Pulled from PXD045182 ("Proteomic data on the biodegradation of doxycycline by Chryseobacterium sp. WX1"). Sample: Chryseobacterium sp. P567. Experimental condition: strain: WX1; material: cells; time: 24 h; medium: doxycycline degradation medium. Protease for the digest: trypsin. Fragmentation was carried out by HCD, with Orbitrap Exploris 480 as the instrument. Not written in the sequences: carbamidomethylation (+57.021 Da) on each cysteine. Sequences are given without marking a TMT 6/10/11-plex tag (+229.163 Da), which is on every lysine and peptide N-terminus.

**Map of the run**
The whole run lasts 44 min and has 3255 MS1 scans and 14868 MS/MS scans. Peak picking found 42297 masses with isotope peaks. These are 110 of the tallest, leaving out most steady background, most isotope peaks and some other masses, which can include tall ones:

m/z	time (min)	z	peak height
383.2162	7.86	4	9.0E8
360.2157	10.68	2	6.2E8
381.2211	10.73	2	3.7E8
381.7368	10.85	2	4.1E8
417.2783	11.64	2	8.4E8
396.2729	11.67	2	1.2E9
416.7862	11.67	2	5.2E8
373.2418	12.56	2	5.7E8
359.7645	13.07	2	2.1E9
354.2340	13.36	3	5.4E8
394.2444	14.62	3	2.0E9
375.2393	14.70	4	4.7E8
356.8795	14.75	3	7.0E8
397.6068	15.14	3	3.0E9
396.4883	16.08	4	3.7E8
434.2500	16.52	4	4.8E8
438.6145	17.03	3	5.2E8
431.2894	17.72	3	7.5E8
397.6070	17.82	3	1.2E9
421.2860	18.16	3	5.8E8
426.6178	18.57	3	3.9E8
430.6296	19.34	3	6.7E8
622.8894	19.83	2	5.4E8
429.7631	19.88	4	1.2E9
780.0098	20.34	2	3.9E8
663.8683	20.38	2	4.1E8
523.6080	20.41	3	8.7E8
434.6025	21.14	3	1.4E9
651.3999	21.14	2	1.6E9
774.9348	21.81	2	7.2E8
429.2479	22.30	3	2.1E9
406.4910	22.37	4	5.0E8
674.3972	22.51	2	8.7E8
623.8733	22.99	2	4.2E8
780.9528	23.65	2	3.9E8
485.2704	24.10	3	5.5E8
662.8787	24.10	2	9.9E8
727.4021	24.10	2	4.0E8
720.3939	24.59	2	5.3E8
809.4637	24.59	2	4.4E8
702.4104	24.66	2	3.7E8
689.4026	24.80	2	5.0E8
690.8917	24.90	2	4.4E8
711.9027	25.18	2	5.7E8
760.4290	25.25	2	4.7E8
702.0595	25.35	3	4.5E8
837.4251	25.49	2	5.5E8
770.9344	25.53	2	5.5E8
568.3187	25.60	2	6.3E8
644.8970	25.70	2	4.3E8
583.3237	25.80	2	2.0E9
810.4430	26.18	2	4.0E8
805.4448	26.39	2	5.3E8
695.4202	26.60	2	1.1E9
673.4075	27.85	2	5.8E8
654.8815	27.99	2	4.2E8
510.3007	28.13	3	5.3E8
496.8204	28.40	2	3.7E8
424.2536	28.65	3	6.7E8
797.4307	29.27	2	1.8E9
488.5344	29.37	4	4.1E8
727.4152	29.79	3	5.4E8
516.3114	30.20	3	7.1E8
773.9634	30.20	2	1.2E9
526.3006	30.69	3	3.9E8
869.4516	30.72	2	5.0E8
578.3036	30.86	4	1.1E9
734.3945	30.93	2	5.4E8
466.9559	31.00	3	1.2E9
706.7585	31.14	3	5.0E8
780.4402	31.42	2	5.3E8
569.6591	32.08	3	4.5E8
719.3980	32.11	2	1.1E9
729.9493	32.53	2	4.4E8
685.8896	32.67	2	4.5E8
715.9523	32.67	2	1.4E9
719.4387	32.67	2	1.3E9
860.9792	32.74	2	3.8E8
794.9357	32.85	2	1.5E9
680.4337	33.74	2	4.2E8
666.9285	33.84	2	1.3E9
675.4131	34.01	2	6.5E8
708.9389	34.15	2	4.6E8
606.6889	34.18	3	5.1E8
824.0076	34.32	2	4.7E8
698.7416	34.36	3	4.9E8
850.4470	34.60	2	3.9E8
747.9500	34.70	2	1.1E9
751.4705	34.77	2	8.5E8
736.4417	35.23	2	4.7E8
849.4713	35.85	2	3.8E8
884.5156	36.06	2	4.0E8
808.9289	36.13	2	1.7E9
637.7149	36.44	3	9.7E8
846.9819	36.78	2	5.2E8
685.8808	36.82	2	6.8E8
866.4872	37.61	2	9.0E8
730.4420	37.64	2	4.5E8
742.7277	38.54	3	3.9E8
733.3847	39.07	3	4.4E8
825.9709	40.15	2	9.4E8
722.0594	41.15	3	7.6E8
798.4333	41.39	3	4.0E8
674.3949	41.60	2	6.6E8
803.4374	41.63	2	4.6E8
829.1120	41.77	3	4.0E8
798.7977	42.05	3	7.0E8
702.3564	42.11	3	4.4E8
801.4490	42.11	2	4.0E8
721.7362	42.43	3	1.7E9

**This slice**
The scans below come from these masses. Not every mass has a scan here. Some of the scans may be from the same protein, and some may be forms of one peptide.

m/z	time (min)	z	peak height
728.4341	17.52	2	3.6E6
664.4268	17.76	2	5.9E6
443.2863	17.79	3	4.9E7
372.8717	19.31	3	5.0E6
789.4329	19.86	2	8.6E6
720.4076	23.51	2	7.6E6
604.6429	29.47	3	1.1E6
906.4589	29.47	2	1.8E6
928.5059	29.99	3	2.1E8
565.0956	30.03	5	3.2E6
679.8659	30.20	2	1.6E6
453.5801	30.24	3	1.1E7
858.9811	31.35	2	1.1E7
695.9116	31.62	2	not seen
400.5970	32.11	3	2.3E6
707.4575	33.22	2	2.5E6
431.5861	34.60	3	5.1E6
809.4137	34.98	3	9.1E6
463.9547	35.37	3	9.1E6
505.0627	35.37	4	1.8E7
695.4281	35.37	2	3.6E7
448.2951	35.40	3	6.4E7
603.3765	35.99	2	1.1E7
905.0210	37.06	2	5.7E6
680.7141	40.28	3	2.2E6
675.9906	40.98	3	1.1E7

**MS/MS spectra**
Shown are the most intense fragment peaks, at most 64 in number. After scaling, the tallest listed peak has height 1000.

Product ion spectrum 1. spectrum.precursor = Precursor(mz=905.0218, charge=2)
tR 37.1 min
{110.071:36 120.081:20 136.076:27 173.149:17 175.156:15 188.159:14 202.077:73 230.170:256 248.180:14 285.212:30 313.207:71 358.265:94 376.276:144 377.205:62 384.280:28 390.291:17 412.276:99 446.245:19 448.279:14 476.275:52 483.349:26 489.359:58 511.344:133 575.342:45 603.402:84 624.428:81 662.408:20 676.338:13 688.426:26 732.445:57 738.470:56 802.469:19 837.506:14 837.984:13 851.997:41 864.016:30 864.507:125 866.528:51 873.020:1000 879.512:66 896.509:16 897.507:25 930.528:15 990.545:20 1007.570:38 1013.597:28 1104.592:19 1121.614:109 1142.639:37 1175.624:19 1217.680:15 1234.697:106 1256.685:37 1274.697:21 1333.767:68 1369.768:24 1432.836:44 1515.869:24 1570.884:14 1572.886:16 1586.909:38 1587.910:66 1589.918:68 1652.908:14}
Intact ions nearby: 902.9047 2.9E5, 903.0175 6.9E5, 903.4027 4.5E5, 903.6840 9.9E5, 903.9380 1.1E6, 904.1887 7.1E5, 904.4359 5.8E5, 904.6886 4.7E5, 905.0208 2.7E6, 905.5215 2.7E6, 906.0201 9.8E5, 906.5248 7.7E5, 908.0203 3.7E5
Match: M[+15.9949]VVLNQFENLK
Match confidence: confident
From: TetR/AcrR family transcriptional regulator (EU348_21140, A0A411DT59, Chryseobacterium indologenes)
Peak identities: y1 = 376.276 | y2 = 489.359 | y3 = 603.402 | y4 = 732.445 | y5 = 879.512 | y6 = 1007.570 | y7 = 1121.614 | y8 = 1234.697 | y9 = 1333.767 | y10 = 1432.836 | b1 = 377.205 | b2 = 476.275 | b3 = 575.342 | b4 = 688.426 | b5 = 802.469 | b6 = 930.528 | y1-H2O = 358.265 | y6-NH3 = 990.545 | y7-NH3 = 1104.592 | y8-NH3 = 1217.680 | b2-CH4SO = 412.276 | b3-CH4SO = 511.344 | b4-CH4SO = 624.428 | b5-CH4SO = 738.470 | b6-CH4SO = 866.528 | b7-CH4SO = 1013.597 | b8-CH4SO = 1142.639 | b9-CH4SO = 1256.685 | b10-CH4SO = 1369.768 | a2 = 448.279 | p-CH4SO++ = 873.020 | p-NH3++ = 896.509 | imm F = 120.081 | whole tag = 230.170

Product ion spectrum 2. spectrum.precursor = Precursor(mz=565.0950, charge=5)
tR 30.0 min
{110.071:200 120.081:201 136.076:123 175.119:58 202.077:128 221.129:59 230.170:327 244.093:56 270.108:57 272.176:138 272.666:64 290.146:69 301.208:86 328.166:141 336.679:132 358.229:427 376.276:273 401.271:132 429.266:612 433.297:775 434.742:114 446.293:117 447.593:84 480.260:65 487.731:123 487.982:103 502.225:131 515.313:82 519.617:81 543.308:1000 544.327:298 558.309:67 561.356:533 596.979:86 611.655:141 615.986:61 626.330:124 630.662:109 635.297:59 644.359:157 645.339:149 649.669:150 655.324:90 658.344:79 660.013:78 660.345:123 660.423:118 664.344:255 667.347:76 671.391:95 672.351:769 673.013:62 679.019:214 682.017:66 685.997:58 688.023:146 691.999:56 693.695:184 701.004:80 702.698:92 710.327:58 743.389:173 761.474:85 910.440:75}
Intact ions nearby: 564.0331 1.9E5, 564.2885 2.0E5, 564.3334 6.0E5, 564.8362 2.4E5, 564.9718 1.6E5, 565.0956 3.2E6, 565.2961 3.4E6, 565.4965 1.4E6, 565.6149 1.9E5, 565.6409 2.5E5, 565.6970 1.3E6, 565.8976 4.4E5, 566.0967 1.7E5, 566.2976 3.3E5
Match: AGANEATTFETDKDITVQGK and a calcium ion in place of two protons (+37.947 Da), position not fixed by the fragments
Match confidence: possible
Lower-ranked matches: AGANEATTFETDKDLTVQGK with a calcium ion in place of two protons (+37.947 Da); the site is not settled (unlikely)
Mass alone cannot separate the I and L versions.
From: DUF2911 domain-containing protein (EU348_02765, A0A411DID1, Chryseobacterium indologenes)
Peak identities (first sequence): y1 = 376.276 | y2 = 433.297 | y3 = 561.356 | y4 = 660.423 | y5 = 761.474 | y12+++ = 626.330 | y13+++ = 660.013 | y14+++ = 693.695 | b1 = 301.208 | b2 = 358.229 | b3 = 429.266 | b4 = 543.308 | b5 = 672.351 | b6 = 743.389 | y3-NH3 = 544.327 | y3-NH3++ = 272.666 | b5-NH3 = 655.324 | a3 = 401.271 | a4 = 515.313 | a5 = 644.359 | internal-NE = 244.093 | imm F = 120.081 | whole tag = 230.170 | y13+++ 13C = 660.345

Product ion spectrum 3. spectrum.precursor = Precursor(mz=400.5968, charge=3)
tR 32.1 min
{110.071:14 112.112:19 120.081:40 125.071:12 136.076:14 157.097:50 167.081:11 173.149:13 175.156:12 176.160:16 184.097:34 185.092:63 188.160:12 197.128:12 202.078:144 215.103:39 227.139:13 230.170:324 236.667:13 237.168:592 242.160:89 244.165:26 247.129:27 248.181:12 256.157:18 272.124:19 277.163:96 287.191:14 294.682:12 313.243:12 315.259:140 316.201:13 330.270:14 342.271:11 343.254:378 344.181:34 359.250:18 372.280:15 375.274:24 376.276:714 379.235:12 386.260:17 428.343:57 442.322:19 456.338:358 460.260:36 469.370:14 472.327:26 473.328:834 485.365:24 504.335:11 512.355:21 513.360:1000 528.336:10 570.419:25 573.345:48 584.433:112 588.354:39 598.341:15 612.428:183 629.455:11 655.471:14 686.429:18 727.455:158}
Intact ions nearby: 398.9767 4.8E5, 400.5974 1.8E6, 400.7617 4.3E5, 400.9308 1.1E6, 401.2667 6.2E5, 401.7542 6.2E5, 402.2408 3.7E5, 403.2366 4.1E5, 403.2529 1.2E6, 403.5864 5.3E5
Match: LLGVDPK
Match confidence: likely
From: DNA topoisomerase 1 (topA, A0A411DNY2, Chryseobacterium indologenes), if the peptide is right
Peak identities: y1 = 376.276 | y2 = 473.328 | y2++ = 237.168 | y3 = 588.354 | y3++ = 294.682 | b1 = 343.254 | b2 = 456.338 | b3 = 513.360 | b4 = 612.428 | b5 = 727.455 | y1-NH3 = 359.250 | a1 = 315.259 | a2 = 428.343 | a3 = 485.365 | a4 = 584.433 | internal-GV = 157.097 | internal-VD = 215.103 | internal-GVD = 272.124 | whole tag = 230.170

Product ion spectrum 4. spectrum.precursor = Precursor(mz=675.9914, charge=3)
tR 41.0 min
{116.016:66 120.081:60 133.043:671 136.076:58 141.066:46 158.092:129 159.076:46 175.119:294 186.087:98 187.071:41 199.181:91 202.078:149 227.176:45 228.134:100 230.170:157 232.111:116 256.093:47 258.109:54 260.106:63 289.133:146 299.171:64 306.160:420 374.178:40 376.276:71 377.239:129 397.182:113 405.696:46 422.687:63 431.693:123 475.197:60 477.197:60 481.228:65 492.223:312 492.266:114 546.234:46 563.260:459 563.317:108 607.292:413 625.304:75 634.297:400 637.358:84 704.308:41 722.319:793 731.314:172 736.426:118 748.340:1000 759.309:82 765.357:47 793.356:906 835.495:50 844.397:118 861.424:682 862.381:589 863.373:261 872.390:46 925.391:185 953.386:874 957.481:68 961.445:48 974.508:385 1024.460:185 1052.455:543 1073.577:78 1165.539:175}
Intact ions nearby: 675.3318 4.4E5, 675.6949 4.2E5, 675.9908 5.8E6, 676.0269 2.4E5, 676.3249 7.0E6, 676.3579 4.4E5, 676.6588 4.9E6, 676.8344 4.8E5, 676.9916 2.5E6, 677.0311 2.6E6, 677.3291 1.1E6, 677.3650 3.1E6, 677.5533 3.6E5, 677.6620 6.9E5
Match: FDDN[+0.9840]ACVLLNAAGEMR
Match confidence: confident
From: Large ribosomal subunit protein uL14 (rplN, A0A1Z3W7C2, Chryseobacterium indologenes)
Peak identities: y1 = 175.119 | y2 = 306.160 | y4 = 492.223 | y5 = 563.260 | y6 = 634.297 | y7 = 748.340 | y8 = 861.424 | y9 = 974.508 | y10 = 1073.577 | b1 = 377.239 | b2 = 492.266 | b3 = 607.292 | b4 = 722.319 | b5 = 793.356 | b6 = 953.386 | b7 = 1052.455 | b8 = 1165.539 | y1-NH3 = 158.092 | y2-NH3 = 289.133 | y4-NH3 = 475.197 | y5-NH3 = 546.234 | y7-NH3 = 731.314 | y8-NH3 = 844.397 | y9-NH3 = 957.481 | b4-H2O = 704.308 | a5 = 765.357 | a6 = 925.391 | a7 = 1024.460 | internal-N[+0.9840]A-CO = 159.076 | internal-NA = 186.087 | internal-N[+0.9840]A = 187.071 | internal-LL-CO = 199.181 | internal-LL = 227.176 | internal-LN = 228.134 | internal-CV-CO = 232.111 | internal-AGE = 258.109 | internal-CV = 260.106 | internal-LNA = 299.171 | imm F = 120.081 | imm C(cam) = 133.043 | whole tag = 230.170

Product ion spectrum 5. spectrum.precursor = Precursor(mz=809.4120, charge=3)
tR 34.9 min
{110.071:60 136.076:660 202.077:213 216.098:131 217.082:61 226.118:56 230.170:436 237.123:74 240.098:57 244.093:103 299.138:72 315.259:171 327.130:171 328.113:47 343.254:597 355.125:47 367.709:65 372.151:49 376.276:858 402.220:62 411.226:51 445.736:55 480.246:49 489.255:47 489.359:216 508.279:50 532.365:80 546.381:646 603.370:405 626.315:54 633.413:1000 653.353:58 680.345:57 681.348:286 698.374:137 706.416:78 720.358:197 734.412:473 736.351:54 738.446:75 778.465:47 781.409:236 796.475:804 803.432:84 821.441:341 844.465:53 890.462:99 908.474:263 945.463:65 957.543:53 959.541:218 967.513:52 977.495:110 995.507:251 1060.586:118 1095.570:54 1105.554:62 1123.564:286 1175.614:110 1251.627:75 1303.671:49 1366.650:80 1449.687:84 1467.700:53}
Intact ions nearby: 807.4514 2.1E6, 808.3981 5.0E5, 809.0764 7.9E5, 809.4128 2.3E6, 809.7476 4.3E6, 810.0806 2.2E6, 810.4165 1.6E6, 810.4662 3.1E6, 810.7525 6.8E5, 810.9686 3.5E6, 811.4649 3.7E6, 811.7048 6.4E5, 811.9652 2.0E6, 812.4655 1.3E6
Match: IPYMSSSQQDTYYSGIK
Match confidence: confident
From: TonB-dependent receptor (EU348_09340, A0A411DM63, Chryseobacterium indologenes)
Peak identities: y1 = 376.276 | y2 = 489.359 | y3 = 546.381 | y4 = 633.413 | y5 = 796.475 | y6 = 959.541 | y7 = 1060.586 | y8 = 1175.614 | y9 = 1303.671 | b1 = 343.254 | b3 = 603.370 | b4 = 734.412 | b5 = 821.441 | b6 = 908.474 | b7 = 995.507 | b8 = 1123.564 | b9 = 1251.627 | b10 = 1366.650 | b11 = 1467.700 | y5-H2O = 778.465 | b5-H2O = 803.432 | b6-H2O = 890.462 | b7-H2O = 977.495 | b8-H2O = 1105.554 | b11-H2O = 1449.687 | a1 = 315.259 | a4 = 706.416 | a7 = 967.513 | a8 = 1095.570 | internal-SQ = 216.098 | internal-DT = 217.082 | internal-QD = 244.093 | internal-QQD = 372.151 | imm Y = 136.076 | whole tag = 230.170

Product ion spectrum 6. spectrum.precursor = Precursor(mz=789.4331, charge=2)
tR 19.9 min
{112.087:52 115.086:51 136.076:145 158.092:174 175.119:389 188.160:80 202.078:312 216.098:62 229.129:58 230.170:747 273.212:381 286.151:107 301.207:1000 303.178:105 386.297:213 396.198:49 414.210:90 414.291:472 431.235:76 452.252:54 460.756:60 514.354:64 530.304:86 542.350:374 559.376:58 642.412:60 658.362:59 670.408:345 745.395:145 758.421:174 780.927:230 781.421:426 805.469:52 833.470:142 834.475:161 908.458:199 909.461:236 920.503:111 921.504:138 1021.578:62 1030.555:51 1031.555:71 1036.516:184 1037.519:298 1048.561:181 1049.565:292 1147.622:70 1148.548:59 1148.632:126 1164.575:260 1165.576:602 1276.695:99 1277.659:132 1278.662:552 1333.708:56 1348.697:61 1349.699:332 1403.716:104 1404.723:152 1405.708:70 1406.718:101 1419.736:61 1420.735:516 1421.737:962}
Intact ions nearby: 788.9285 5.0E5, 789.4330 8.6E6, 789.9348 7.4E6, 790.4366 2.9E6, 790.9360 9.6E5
Match: AIQQYSQVQGAR
Match confidence: confident
From: RagB/SusD family nutrient uptake outer membrane protein (EU348_03055, A0A411DIM2, Chryseobacterium indologenes)
Peak identities: y1 = 175.119 | y3 = 303.178 | y4 = 431.235 | y5 = 530.304 | y6 = 658.362 | y7 = 745.395 | y8 = 908.458 | y9 = 1036.516 | y10 = 1164.575 | y11 = 1277.659 | b1 = 301.207 | b2 = 414.291 | b3 = 542.350 | b4 = 670.408 | b5 = 833.470 | b6 = 920.503 | b7 = 1048.561 | b8 = 1147.622 | y1-NH3 = 158.092 | y2-NH3 = 229.129 | y3-NH3 = 286.151 | y4-NH3 = 414.210 | b7-H2O = 1030.555 | a1 = 273.212 | a2 = 386.297 | a3 = 514.354 | a4 = 642.412 | p-NH3++ = 780.927 | internal-SQ = 216.098 | imm R-NH3 = 112.087 | imm Y = 136.076 | whole tag = 230.170

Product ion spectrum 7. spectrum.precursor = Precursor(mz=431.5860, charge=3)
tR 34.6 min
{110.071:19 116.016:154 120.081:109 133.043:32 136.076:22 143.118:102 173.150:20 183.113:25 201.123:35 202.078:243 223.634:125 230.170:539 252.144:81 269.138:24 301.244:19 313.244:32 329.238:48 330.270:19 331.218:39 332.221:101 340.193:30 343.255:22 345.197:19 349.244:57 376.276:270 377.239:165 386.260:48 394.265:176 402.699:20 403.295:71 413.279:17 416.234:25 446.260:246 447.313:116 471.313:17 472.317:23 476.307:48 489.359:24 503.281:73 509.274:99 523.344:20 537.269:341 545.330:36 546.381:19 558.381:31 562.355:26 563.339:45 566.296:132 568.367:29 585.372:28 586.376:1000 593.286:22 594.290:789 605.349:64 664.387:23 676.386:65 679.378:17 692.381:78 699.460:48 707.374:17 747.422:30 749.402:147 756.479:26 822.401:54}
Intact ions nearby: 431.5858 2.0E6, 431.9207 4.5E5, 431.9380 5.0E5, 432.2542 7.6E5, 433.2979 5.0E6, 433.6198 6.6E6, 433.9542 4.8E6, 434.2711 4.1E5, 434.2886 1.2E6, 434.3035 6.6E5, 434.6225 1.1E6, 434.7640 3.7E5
Match: FCGID[-18.0106]LK
Match confidence: probable
From: TetR/AcrR family transcriptional regulator (EU348_21140, A0A411DT59, Chryseobacterium indologenes)
Peak identities: y1 = 376.276 | y2 = 489.359 | y3 = 586.376 | y4 = 699.460 | y5 = 756.479 | b1 = 377.239 | b2 = 537.269 | b3 = 594.290 | b4 = 707.374 | y3-H2O = 568.367 | a1 = 349.244 | a2 = 509.274 | a3 = 566.296 | a4 = 679.378 | imm F = 120.081 | imm C(cam) = 133.043 | whole tag = 230.170

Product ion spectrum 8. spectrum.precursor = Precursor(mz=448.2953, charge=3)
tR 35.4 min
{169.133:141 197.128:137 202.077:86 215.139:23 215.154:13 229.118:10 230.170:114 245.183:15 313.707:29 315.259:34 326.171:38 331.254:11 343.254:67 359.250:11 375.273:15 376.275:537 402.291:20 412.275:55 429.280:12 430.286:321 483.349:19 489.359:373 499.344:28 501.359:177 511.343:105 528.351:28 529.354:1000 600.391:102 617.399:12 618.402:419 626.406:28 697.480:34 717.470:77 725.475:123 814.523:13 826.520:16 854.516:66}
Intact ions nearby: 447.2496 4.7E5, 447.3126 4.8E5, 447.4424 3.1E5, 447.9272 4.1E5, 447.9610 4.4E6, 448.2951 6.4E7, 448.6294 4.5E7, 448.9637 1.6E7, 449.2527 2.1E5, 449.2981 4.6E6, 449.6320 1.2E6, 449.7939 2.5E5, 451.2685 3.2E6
Match: ISVPVEIK
Match confidence: confident
From: DUF2911 domain-containing protein (EU348_02765, A0A411DID1, Chryseobacterium indologenes)
Peak identities: y1 = 376.275 | y2 = 489.359 | y2++ = 245.183 | y3 = 618.402 | y4 = 717.470 | y5 = 814.523 | b1 = 343.254 | b2 = 430.286 | b3 = 529.354 | b4 = 626.406 | b5 = 725.475 | b6 = 854.516 | y1-NH3 = 359.250 | y3-H2O = 600.391 | b2-H2O = 412.275 | b3-H2O = 511.343 | a1 = 315.259 | a2 = 402.291 | a3 = 501.359 | a5 = 697.480 | a6 = 826.520 | internal-VP-CO = 169.133 | internal-VP = 197.128 | internal-VE = 229.118 | internal-PVE = 326.171 | whole tag = 230.170

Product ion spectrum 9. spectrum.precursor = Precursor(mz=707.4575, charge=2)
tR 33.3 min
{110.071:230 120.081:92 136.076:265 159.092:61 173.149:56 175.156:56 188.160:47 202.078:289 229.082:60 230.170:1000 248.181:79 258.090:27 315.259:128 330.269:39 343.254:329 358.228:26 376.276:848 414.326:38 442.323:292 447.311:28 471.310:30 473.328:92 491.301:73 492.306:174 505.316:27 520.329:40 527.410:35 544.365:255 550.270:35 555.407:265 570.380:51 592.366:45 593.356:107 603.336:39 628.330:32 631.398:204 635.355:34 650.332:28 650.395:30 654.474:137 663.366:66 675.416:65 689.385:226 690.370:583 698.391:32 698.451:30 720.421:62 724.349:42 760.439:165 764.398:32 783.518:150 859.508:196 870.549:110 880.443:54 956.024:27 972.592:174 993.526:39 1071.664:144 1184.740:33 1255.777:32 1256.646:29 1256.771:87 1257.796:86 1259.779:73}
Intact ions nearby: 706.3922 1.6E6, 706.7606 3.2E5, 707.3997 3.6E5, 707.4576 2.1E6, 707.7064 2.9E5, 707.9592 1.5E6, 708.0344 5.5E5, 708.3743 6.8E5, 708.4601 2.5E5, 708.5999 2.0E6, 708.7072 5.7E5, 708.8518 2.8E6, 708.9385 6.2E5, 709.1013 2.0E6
Match: LVIVESPAK
Match confidence: confident
From: DNA topoisomerase 1 (topA, A0A411DNY2, Chryseobacterium indologenes)
Peak identities: y1 = 376.276 | y2 = 447.311 | y3 = 544.365 | y4 = 631.398 | y5 = 760.439 | y6 = 859.508 | y7 = 972.592 | y8 = 1071.664 | b1 = 343.254 | b2 = 442.323 | b3 = 555.407 | b4 = 654.474 | b5 = 783.518 | b6 = 870.549 | a1 = 315.259 | a2 = 414.326 | a3 = 527.410 | p-H2O++ = 698.451 | whole tag = 230.170

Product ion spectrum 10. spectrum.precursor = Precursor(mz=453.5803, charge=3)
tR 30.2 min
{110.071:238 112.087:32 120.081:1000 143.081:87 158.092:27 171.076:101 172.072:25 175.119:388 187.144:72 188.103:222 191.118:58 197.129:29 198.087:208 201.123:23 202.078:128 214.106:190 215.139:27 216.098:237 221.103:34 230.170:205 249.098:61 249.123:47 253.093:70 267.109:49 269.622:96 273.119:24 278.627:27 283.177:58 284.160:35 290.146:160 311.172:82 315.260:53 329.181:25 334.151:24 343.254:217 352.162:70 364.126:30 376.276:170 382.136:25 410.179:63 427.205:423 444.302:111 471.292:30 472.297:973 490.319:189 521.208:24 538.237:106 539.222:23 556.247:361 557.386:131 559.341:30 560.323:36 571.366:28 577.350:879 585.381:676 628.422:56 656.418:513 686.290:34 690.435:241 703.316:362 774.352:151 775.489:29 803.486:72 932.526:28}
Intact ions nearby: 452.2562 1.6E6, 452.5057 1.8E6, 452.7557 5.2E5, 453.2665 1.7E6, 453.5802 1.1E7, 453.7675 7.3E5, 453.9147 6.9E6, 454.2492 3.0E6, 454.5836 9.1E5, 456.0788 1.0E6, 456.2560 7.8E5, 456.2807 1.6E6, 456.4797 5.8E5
Match: LELAFEHDR
Match confidence: confident
From: RagB/SusD family nutrient uptake outer membrane protein (EU348_03055, A0A411DIM2, Chryseobacterium indologenes)
Peak identities: y1 = 175.119 | y2 = 290.146 | y3 = 427.205 | y3++ = 214.106 | y4 = 556.247 | y4++ = 278.627 | y5 = 703.316 | y5++ = 352.162 | y6 = 774.352 | b1 = 343.254 | b2 = 472.297 | b3 = 585.381 | b4 = 656.418 | b5 = 803.486 | b6 = 932.526 | y1-NH3 = 158.092 | y2-NH3 = 273.119 | y3-NH3 = 410.179 | y4-H2O = 538.237 | y4-NH3 = 539.222 | y4-H2O++ = 269.622 | y5-NH3 = 686.290 | a1 = 315.260 | a2 = 444.302 | a3 = 557.386 | a4 = 628.422 | a5 = 775.489 | internal-EH-H2O = 249.098 | internal-HD = 253.093 | internal-EH = 267.109 | internal-EHD-H2O = 364.126 | internal-EHD = 382.136 | imm H = 110.071 | imm R-NH3 = 112.087 | imm F = 120.081 | whole tag = 230.170

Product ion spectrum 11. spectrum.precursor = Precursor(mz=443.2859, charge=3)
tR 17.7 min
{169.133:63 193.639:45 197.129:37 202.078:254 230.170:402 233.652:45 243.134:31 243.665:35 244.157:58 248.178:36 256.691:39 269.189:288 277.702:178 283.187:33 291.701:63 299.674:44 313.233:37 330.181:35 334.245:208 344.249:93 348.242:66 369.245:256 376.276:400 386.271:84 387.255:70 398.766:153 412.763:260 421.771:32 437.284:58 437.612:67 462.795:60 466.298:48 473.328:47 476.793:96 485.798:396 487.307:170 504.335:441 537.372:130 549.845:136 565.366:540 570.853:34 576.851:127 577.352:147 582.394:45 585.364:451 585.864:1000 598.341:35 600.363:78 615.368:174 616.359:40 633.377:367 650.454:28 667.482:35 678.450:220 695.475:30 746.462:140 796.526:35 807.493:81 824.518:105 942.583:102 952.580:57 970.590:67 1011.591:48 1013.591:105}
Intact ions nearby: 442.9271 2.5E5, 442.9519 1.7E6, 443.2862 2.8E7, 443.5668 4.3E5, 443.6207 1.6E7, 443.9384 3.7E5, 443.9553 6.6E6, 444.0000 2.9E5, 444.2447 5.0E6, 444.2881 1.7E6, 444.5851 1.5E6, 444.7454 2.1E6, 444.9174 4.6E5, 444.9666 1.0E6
Match: RPVLEQK
Match confidence: confident
From: Histidinol dehydrogenase (hisD, A0A411DTT5, Chryseobacterium indologenes)
Peak identities: y1 = 376.276 | y2 = 504.335 | y3 = 633.377 | y4 = 746.462 | y6 = 942.583 | b1 = 386.271 | b1++ = 193.639 | b3 = 582.394 | b3++ = 291.701 | b4 = 695.475 | b4++ = 348.242 | b5 = 824.518 | b5++ = 412.763 | b6 = 952.580 | b6++ = 476.793 | y2-NH3 = 487.307 | y2-NH3++ = 244.157 | y3-H2O = 615.368 | b2-NH3 = 466.298 | b2-NH3++ = 233.652 | b3-NH3 = 565.366 | b3-NH3++ = 283.187 | b4-NH3 = 678.450 | b5-NH3 = 807.493 | a4 = 667.482 | a5 = 796.526 | p-H2O+++ = 437.284 | p-NH3+++ = 437.612 | internal-PV-CO = 169.133 | internal-PV = 197.129 | internal-LE = 243.134 | whole tag = 230.170

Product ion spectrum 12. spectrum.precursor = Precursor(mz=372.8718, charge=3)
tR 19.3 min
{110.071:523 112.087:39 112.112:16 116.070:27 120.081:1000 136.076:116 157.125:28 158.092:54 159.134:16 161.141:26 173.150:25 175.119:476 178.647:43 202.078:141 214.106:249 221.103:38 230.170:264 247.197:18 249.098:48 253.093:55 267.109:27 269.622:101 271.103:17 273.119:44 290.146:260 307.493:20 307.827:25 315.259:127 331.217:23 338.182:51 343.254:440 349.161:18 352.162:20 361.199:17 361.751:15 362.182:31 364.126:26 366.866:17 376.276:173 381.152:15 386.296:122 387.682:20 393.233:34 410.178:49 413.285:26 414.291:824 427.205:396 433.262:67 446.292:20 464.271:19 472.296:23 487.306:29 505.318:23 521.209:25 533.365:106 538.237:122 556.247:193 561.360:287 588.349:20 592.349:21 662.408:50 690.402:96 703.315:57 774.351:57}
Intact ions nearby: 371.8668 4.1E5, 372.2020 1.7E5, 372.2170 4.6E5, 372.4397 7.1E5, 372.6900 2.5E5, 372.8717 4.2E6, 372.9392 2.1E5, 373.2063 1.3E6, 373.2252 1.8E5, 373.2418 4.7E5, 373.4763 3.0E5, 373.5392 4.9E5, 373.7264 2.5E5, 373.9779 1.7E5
Compared with scan 10, the neutral mass is about 242.13 Da lighter. Shared peaks include scan 10's y1, y2, y3, y3++, y4, y5, y5++ and y6. Moved by the same mass: scan 10's b4 to 414.291 (b2 here), b5 to 561.360 (b3 here), b6 to 690.402 (b4 here).
Match: LAFEHDR
Match confidence: confident
From: RagB/SusD family nutrient uptake outer membrane protein (EU348_03055, A0A411DIM2, Chryseobacterium indologenes)
Peak identities: y1 = 175.119 | y2 = 290.146 | y3 = 427.205 | y3++ = 214.106 | y4 = 556.247 | y5 = 703.315 | y5++ = 352.162 | y6 = 774.351 | y6++ = 387.682 | b1 = 343.254 | b2 = 414.291 | b3 = 561.360 | b4 = 690.402 | y1-NH3 = 158.092 | y2-NH3 = 273.119 | y3-NH3 = 410.178 | y4-H2O = 538.237 | y4-H2O++ = 269.622 | a1 = 315.259 | a2 = 386.296 | a3 = 533.365 | a4 = 662.408 | p-H2O+++ = 366.866 | internal-EH-H2O = 249.098 | internal-HD = 253.093 | internal-EH = 267.109 | imm H = 110.071 | imm R-NH3 = 112.087 | imm F = 120.081 | whole tag = 230.170

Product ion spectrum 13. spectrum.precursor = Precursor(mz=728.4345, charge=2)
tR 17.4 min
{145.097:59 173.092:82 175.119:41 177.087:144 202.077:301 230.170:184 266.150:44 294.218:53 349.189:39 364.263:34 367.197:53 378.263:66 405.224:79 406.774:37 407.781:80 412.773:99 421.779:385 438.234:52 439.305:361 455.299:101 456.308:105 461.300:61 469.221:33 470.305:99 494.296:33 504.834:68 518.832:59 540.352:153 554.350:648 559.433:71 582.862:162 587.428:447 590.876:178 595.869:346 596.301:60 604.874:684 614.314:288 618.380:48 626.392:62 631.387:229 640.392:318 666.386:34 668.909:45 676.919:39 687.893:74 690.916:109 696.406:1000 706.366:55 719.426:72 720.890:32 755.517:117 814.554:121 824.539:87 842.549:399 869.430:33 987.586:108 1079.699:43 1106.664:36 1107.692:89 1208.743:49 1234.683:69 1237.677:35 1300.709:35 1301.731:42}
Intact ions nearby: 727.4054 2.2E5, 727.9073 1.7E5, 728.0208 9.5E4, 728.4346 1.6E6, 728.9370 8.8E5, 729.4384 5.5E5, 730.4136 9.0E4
Match: KPASPPATATG
Match confidence: confident
From: DUF2911 domain-containing protein (EU348_02765, A0A411DID1, Chryseobacterium indologenes)
Peak identities: y2 = 177.087 | y7 = 614.314 | y10 = 869.430 | b1 = 587.428 | b3 = 755.517 | b4 = 842.549 | b5++ = 470.305 | b6++ = 518.832 | b7 = 1107.692 | b7++ = 554.350 | b8 = 1208.743 | b8++ = 604.874 | b9++ = 640.392 | b10++ = 690.916 | y7-H2O = 596.301 | b4-H2O = 824.539 | b5-H2O++ = 461.300 | b8-H2O++ = 595.869 | b9-H2O++ = 631.387 | a1 = 559.433 | a4 = 814.554 | a7 = 1079.699 | p-H2O++ = 719.426 | internal-AT-CO = 145.097 | internal-AT = 173.092 | internal-PPA = 266.150 | internal-PPAT = 367.197 | internal-PPATA = 438.234 | whole tag = 230.170

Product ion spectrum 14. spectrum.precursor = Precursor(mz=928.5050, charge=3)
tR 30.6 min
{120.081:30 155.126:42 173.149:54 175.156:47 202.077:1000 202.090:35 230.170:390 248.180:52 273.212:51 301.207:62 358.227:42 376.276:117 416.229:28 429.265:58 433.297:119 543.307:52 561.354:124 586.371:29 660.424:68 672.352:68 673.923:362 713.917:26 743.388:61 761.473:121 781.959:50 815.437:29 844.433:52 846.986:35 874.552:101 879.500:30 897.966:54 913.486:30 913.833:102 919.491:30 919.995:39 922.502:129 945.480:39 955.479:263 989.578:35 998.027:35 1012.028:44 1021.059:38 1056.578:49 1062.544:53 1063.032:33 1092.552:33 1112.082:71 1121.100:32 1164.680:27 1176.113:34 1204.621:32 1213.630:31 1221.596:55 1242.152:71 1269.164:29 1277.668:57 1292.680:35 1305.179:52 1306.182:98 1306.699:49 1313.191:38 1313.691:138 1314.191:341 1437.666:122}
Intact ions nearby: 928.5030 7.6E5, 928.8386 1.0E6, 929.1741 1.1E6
Match: AGANEATTFETDKDLTVQGK
Match confidence: possible
Lower-ranked matches: AGANEATTFETDKDITVQGK (possible)
Mass alone cannot separate the I and L versions.
From: DUF2911 domain-containing protein (EU348_02765, A0A411DID1, Chryseobacterium indologenes)
Peak identities (first sequence): y1 = 376.276 | y2 = 433.297 | y3 = 561.354 | y4 = 660.424 | y5 = 761.473 | y6 = 874.552 | y7 = 989.578 | y8++ = 673.923 | y10++ = 781.959 | y14++ = 1021.059 | y15++ = 1056.578 | y16++ = 1121.100 | y18++ = 1213.630 | y19++ = 1242.152 | b1 = 301.207 | b2 = 358.227 | b3 = 429.265 | b4 = 543.307 | b5 = 672.352 | b6 = 743.388 | b7 = 844.433 | b8 = 945.480 | b9 = 1092.552 | b10 = 1221.596 | b12 = 1437.666 | b13++ = 897.966 | b14++ = 955.479 | b15++ = 1012.028 | b16++ = 1062.544 | b17++ = 1112.082 | b18++ = 1176.113 | b19++ = 1204.621 | a1 = 273.212 | p-H2O+++ = 922.502 | internal-KDL = 586.371 | imm F = 120.081 | whole tag = 230.170

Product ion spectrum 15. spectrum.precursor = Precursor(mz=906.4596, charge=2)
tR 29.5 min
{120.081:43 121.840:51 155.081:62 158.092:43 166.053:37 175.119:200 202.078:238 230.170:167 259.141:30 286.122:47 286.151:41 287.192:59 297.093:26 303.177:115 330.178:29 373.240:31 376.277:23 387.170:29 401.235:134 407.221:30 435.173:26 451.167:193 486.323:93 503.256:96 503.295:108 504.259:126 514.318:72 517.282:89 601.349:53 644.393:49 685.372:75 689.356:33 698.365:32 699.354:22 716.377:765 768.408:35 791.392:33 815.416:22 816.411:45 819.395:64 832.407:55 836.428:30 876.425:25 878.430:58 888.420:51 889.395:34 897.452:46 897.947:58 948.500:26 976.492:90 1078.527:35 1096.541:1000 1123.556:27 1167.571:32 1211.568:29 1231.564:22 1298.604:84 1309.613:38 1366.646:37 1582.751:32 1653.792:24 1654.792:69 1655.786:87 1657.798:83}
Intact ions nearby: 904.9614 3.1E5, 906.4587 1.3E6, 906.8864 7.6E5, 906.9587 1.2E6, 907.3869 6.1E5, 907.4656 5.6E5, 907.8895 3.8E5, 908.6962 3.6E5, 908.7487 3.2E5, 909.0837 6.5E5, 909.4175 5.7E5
Match: GNISDPYFGEGVATR
Match confidence: confident
From: TetR/AcrR family transcriptional regulator (EU348_21140, A0A411DT59, Chryseobacterium indologenes)
Peak identities: y1 = 175.119 | y5 = 503.295 | y7 = 689.356 | y8 = 836.428 | y10 = 1096.541 | y11 = 1211.568 | y12 = 1298.604 | b1 = 287.192 | b2 = 401.235 | b3 = 514.318 | b4 = 601.349 | b5 = 716.377 | b7 = 976.492 | b8 = 1123.556 | b11 = 1366.646 | y1-NH3 = 158.092 | y2-NH3 = 259.141 | y3-NH3 = 330.178 | y8-NH3 = 819.395 | y10-H2O = 1078.527 | b5-H2O = 698.365 | b5-NH3 = 699.354 | a2 = 373.240 | a3 = 486.323 | a7 = 948.500 | p-H2O++ = 897.452 | p-NH3++ = 897.947 | imm F = 120.081 | whole tag = 230.170

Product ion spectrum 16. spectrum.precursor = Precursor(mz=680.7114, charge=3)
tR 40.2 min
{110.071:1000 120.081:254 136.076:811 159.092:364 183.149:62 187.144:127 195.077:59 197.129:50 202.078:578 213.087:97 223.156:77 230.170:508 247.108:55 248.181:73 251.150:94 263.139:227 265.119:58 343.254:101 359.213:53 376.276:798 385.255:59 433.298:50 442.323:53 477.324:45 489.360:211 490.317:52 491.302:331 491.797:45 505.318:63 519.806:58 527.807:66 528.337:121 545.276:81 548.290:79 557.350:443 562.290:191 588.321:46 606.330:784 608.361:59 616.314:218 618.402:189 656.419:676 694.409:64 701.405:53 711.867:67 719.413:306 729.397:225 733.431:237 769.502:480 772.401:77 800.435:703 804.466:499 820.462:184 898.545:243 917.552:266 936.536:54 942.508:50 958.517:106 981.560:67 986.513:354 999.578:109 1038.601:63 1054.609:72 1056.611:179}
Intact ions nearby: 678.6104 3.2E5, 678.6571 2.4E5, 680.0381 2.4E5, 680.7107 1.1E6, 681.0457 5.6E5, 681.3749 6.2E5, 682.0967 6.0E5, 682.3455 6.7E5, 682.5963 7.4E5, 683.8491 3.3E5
Match: EGEAIAWHLADELK
Match confidence: confident
From: DNA topoisomerase 1 (topA, A0A411DNY2, Chryseobacterium indologenes)
Peak identities: y1 = 376.276 | y2 = 489.360 | y3 = 618.402 | y4 = 733.431 | y5 = 804.466 | y6 = 917.552 | y7 = 1054.609 | y7++ = 527.807 | b1 = 359.213 | b3 = 545.276 | b4 = 616.314 | b5 = 729.397 | b6 = 800.435 | b7 = 986.513 | b8++ = 562.290 | b11++ = 711.867 | a4 = 588.321 | a5 = 701.405 | a7 = 958.517 | internal-HL-CO = 223.156 | internal-HL = 251.150 | imm H = 110.071 | imm W = 159.092 | whole tag = 230.170

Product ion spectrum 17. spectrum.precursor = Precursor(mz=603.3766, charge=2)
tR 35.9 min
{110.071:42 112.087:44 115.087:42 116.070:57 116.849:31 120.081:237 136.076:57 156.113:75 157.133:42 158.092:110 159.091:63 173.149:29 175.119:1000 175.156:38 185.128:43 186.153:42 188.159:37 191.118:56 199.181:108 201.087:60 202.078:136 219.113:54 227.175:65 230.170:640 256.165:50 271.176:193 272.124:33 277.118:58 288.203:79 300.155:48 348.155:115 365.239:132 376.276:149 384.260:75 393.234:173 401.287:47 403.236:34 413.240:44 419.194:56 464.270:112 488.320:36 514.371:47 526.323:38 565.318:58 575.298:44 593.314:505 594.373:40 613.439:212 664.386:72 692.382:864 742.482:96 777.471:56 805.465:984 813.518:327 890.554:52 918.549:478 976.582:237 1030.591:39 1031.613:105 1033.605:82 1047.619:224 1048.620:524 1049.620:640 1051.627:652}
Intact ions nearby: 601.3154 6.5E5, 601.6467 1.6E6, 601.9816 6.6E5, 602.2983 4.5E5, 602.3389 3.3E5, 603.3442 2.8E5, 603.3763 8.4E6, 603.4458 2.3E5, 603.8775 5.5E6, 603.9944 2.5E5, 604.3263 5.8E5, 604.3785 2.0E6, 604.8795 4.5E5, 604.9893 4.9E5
Match: YAEVLLIR
Match confidence: confident
From: RagB/SusD family nutrient uptake outer membrane protein (EU348_03055, A0A411DIM2, Chryseobacterium indologenes)
Peak identities: y1 = 175.119 | y2 = 288.203 | y3 = 401.287 | y4 = 514.371 | y5 = 613.439 | y6 = 742.482 | y7 = 813.518 | b1 = 393.234 | b2 = 464.270 | b3 = 593.314 | b4 = 692.382 | b5 = 805.465 | b6 = 918.549 | y1-NH3 = 158.092 | y2-NH3 = 271.176 | y3-NH3 = 384.260 | b3-H2O = 575.298 | a1 = 365.239 | a3 = 565.318 | a4 = 664.386 | a5 = 777.471 | a6 = 890.554 | p-H2O++ = 594.373 | internal-LL-CO = 199.181 | internal-AE = 201.087 | internal-LL = 227.175 | internal-AEV = 300.155 | internal-AEVL = 413.240 | imm R-NH3 = 112.087 | imm Y = 136.076 | whole tag = 230.170

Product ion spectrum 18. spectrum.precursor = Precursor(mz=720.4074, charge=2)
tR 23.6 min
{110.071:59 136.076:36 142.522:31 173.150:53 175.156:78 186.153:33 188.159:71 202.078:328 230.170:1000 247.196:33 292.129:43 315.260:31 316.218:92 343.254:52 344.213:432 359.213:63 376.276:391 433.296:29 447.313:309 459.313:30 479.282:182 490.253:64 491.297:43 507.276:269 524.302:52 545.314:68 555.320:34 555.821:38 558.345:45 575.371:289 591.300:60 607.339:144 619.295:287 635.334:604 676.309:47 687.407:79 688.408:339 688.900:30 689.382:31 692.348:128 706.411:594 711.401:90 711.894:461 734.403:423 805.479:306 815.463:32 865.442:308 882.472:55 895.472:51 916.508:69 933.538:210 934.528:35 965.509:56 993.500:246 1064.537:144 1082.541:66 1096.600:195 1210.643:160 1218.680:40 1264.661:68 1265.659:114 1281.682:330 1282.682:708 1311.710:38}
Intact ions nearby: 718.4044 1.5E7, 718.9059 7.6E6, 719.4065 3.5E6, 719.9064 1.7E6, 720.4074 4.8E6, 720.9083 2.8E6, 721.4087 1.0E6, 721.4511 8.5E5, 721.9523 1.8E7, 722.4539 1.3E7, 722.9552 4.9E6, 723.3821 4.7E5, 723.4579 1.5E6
Match: NYQVMQAK
Match confidence: confident
From: Probable peptidoglycan glycosyltransferase FtsW (AOB46_13785, A0A0N0ZVW6, Chryseobacterium indologenes)
Peak identities: y1 = 376.276 | y2 = 447.313 | y3 = 575.371 | y4 = 706.411 | y5 = 805.479 | y6 = 933.538 | y7 = 1096.600 | b1 = 344.213 | b2 = 507.276 | b3 = 635.334 | b4 = 734.403 | b5 = 865.442 | b6 = 993.500 | b7 = 1064.537 | y3-NH3 = 558.345 | y4-NH3 = 689.382 | y6-NH3 = 916.508 | b2-NH3 = 490.253 | a1 = 316.218 | a2 = 479.282 | a3 = 607.339 | a6 = 965.509 | p-H2O++ = 711.401 | p-NH3++ = 711.894 | internal-YQ = 292.129 | imm Y = 136.076 | whole tag = 230.170

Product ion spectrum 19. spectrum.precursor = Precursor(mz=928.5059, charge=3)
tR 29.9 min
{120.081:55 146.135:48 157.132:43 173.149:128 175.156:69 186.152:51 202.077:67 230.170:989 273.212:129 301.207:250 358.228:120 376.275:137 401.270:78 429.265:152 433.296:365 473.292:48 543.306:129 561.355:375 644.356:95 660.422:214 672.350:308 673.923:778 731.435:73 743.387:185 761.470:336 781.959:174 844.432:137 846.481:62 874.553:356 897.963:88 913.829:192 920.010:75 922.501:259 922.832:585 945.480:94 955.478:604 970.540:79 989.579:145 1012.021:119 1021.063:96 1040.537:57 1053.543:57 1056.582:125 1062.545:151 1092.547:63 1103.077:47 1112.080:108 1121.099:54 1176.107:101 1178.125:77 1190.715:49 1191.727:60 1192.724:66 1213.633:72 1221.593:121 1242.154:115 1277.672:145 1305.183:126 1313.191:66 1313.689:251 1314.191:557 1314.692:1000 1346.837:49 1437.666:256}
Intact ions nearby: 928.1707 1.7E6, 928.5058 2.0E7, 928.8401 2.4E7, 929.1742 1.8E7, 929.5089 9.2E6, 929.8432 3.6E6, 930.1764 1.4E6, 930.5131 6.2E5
Match: AGANEATTFETDKDLTVQGK
Match confidence: possible
Lower-ranked matches: AGANEATTFETDKDITVQGK (possible)
Mass alone cannot separate the I and L versions.
From: DUF2911 domain-containing protein (EU348_02765, A0A411DID1, Chryseobacterium indologenes)
Peak identities (first sequence): y1 = 376.275 | y2 = 433.296 | y3 = 561.355 | y4 = 660.422 | y5 = 761.470 | y6 = 874.553 | y7 = 989.579 | y8 = 1346.837 | y8++ = 673.923 | y9++ = 731.435 | y10++ = 781.959 | y11++ = 846.481 | y12++ = 920.010 | y13++ = 970.540 | y14++ = 1021.063 | y15++ = 1056.582 | y16++ = 1121.099 | y17++ = 1178.125 | y18++ = 1213.633 | y19++ = 1242.154 | b1 = 301.207 | b2 = 358.228 | b3 = 429.265 | b4 = 543.306 | b5 = 672.350 | b6 = 743.387 | b7 = 844.432 | b8 = 945.480 | b9 = 1092.547 | b10 = 1221.593 | b12 = 1437.666 | b13++ = 897.963 | b14++ = 955.478 | b15++ = 1012.021 | b16++ = 1062.545 | b17++ = 1112.080 | b18++ = 1176.107 | b16-H2O++ = 1053.543 | b17-H2O++ = 1103.077 | a1 = 273.212 | a3 = 401.270 | a5 = 644.356 | p-H2O+++ = 922.501 | p-NH3+++ = 922.832 | internal-DK = 473.292 | imm F = 120.081 | whole tag = 230.170

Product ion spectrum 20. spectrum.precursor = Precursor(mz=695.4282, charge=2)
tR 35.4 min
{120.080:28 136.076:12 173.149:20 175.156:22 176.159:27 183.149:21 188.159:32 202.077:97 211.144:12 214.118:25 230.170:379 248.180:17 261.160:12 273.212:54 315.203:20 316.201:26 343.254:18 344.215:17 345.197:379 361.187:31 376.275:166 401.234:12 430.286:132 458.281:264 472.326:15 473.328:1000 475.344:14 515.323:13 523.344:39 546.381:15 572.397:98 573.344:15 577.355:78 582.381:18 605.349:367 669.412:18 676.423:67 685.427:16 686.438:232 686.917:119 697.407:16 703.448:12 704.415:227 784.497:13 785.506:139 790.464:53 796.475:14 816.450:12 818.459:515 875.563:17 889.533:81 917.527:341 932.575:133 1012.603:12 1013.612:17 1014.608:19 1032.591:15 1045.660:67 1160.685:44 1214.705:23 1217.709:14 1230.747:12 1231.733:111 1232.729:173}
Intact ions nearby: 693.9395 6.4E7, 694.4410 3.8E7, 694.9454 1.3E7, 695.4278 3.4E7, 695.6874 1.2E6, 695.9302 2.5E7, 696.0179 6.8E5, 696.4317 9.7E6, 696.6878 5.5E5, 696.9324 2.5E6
Match: DIFVNVPK
Match confidence: confident
From: DNA topoisomerase 1 (topA, A0A411DNY2, Chryseobacterium indologenes)
Peak identities: y1 = 376.275 | y2 = 473.328 | y3 = 572.397 | y4 = 686.438 | y5 = 785.506 | y6 = 932.575 | y7 = 1045.660 | b1 = 345.197 | b2 = 458.281 | b3 = 605.349 | b4 = 704.415 | b5 = 818.459 | b6 = 917.527 | y4-NH3 = 669.412 | a2 = 430.286 | a3 = 577.355 | a4 = 676.423 | a5 = 790.464 | a6 = 889.533 | p-NH3++ = 686.917 | internal-VN = 214.118 | internal-IF = 261.160 | internal-FVN = 361.187 | imm F = 120.080 | whole tag = 230.170

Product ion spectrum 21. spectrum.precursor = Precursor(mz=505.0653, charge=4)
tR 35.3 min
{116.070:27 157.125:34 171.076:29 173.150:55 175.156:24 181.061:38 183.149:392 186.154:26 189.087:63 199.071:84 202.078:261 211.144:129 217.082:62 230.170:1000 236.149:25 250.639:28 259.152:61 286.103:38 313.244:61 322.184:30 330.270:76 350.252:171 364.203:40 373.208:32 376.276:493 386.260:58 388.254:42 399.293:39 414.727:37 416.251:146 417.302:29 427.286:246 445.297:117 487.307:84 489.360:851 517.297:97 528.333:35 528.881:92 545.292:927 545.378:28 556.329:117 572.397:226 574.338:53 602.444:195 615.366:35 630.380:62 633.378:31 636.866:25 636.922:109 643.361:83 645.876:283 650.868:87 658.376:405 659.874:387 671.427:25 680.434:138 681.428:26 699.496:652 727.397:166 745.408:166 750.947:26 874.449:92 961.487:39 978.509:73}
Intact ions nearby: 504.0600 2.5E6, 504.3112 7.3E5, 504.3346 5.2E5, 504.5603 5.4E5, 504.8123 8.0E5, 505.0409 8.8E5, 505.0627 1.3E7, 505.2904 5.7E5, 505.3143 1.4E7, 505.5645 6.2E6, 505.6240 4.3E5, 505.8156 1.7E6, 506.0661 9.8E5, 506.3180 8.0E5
Match: WELSESKPILK
Match confidence: confident
From: TetR/AcrR family transcriptional regulator (EU348_21140, A0A411DT59, Chryseobacterium indologenes)
Peak identities: y1 = 376.276 | y2 = 489.360 | y3 = 602.444 | y4 = 699.496 | y4++ = 350.252 | y5++ = 528.881 | y6++ = 572.397 | y7++ = 636.922 | y8++ = 680.434 | b1 = 416.251 | b2 = 545.292 | b3 = 658.376 | b4 = 745.408 | b5 = 874.449 | b6 = 961.487 | b7++ = 659.874 | y8-H2O++ = 671.427 | b4-H2O = 727.397 | b7-H2O++ = 650.868 | a1 = 388.254 | a2 = 517.297 | a3 = 630.380 | internal-PI-CO = 183.149 | internal-SE-CO = 189.087 | internal-SE-H2O = 199.071 | internal-PI = 211.144 | internal-SE = 217.082 | internal-SK-CO = 417.302 | internal-SK-H2O = 427.286 | internal-SK = 445.297 | internal-ESK-H2O = 556.329 | internal-ESK = 574.338 | whole tag = 230.170

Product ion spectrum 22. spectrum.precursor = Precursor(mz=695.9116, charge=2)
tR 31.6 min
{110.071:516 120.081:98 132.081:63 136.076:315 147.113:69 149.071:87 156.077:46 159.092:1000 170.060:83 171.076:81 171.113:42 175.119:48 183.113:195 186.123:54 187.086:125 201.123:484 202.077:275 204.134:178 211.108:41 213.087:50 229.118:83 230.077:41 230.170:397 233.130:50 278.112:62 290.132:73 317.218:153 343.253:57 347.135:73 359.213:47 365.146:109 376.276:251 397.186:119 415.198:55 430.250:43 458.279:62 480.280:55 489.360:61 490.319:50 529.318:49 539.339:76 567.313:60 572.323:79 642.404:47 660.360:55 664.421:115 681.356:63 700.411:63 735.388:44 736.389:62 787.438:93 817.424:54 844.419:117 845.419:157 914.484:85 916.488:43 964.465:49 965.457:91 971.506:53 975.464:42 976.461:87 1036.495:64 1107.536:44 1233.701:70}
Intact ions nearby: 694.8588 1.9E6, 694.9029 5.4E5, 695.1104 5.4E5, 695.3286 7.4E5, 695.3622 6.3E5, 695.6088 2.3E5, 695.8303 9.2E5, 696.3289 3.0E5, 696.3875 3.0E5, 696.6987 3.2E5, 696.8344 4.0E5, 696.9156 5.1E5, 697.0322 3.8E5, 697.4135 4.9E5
Match: ELSLDEVK
Match confidence: possible
Lower-ranked matches: EISLDEVK (unlikely)
Mass alone cannot separate the I and L versions.
From: DNA topoisomerase 1 (topA, A0A411DNY2, Chryseobacterium indologenes)
Peak identities (first sequence): y1 = 376.276 | b1 = 359.213 | b5 = 787.438 | b6 = 916.488 | whole tag = 230.170

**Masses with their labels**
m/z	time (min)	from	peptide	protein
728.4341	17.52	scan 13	KPASPPATATG	DUF2911 domain-containing protein (A0A411DID1)
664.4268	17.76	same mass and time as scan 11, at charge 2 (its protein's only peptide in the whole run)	RPVLEQK	hisD (rests on one peptide)
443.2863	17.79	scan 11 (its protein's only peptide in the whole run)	RPVLEQK	hisD (rests on one peptide)
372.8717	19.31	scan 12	LAFEHDR	RagB/SusD family nutrient uptake outer membrane protein (A0A411DIM2)
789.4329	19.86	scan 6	AIQQYSQVQGAR	RagB/SusD family nutrient uptake outer membrane protein (A0A411DIM2)
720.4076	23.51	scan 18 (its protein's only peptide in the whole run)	NYQVMQAK	Probable peptidoglycan glycosyltransferase FtsW (A0A0N0ZVW6) (rests on one peptide)
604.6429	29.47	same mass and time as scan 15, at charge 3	GNISDPYFGEGVATR	TetR/AcrR family transcriptional regulator (A0A411DT59)
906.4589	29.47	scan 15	GNISDPYFGEGVATR	TetR/AcrR family transcriptional regulator (A0A411DT59)
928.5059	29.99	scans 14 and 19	AGANEATTFETDKDLTVQGK (I or L uncertain)	DUF2911 domain-containing protein (A0A411DID1)
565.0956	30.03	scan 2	AGANEATTFETDKDITVQGK, carrying a calcium ion in place of two protons (+37.947 Da) at an undetermined site (I or L uncertain)	DUF2911 domain-containing protein (A0A411DID1)
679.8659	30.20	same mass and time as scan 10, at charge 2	LELAFEHDR	RagB/SusD family nutrient uptake outer membrane protein (A0A411DIM2)
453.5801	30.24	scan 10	LELAFEHDR	RagB/SusD family nutrient uptake outer membrane protein (A0A411DIM2)
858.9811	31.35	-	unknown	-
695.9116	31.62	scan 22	ELSLDEVK (I or L uncertain)	topA
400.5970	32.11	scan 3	LLGVDPK (uncertain)	topA, if the peptide is right
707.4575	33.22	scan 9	LVIVESPAK	topA
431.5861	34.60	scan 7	FCGID[-18.0106]LK	TetR/AcrR family transcriptional regulator (A0A411DT59)
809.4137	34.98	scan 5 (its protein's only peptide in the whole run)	IPYMSSSQQDTYYSGIK	TonB-dependent receptor (A0A411DM63) (rests on one peptide)
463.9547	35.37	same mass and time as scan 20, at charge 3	DIFVNVPK	topA
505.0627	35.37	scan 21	WELSESKPILK	TetR/AcrR family transcriptional regulator (A0A411DT59)
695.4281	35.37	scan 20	DIFVNVPK	topA
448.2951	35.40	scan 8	ISVPVEIK	DUF2911 domain-containing protein (A0A411DID1)
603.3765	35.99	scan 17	YAEVLLIR	RagB/SusD family nutrient uptake outer membrane protein (A0A411DIM2)
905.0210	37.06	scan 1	M[+15.9949]VVLNQFENLK	TetR/AcrR family transcriptional regulator (A0A411DT59)
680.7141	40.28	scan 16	EGEAIAWHLADELK	topA
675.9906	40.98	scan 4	FDDN[+0.9840]ACVLLNAAGEMR	rplN

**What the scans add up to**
- Scans 1, 7, 15 and 21: 4 peptides of TetR/AcrR family transcriptional regulator (EU348_21140, A0A411DT59, Chryseobacterium indologenes). These scans cover residues 94-104, 115-125, 140-154 and 180-186 of its 210 residues.
- Scans 2, 8, 13, 14 and 19: 4 peptides of DUF2911 domain-containing protein (EU348_02765, A0A411DID1, Chryseobacterium indologenes). These scans cover residues 28-38, 72-91 and 165-172 of its 172 residues.
- Scans 6, 10, 12 and 17: 4 peptides of RagB/SusD family nutrient uptake outer membrane protein (EU348_03055, A0A411DIM2, Chryseobacterium indologenes). These scans cover residues 283-294, 371-378 and 425-433 of its 483 residues.
- Scans 9, 16, 20 and 22: 4 peptides of DNA topoisomerase 1 (topA, A0A411DNY2, Chryseobacterium indologenes). These scans cover residues 5-13, 85-98, 728-735 and 807-814 of its 858 residues. Scan 3 may belong here too.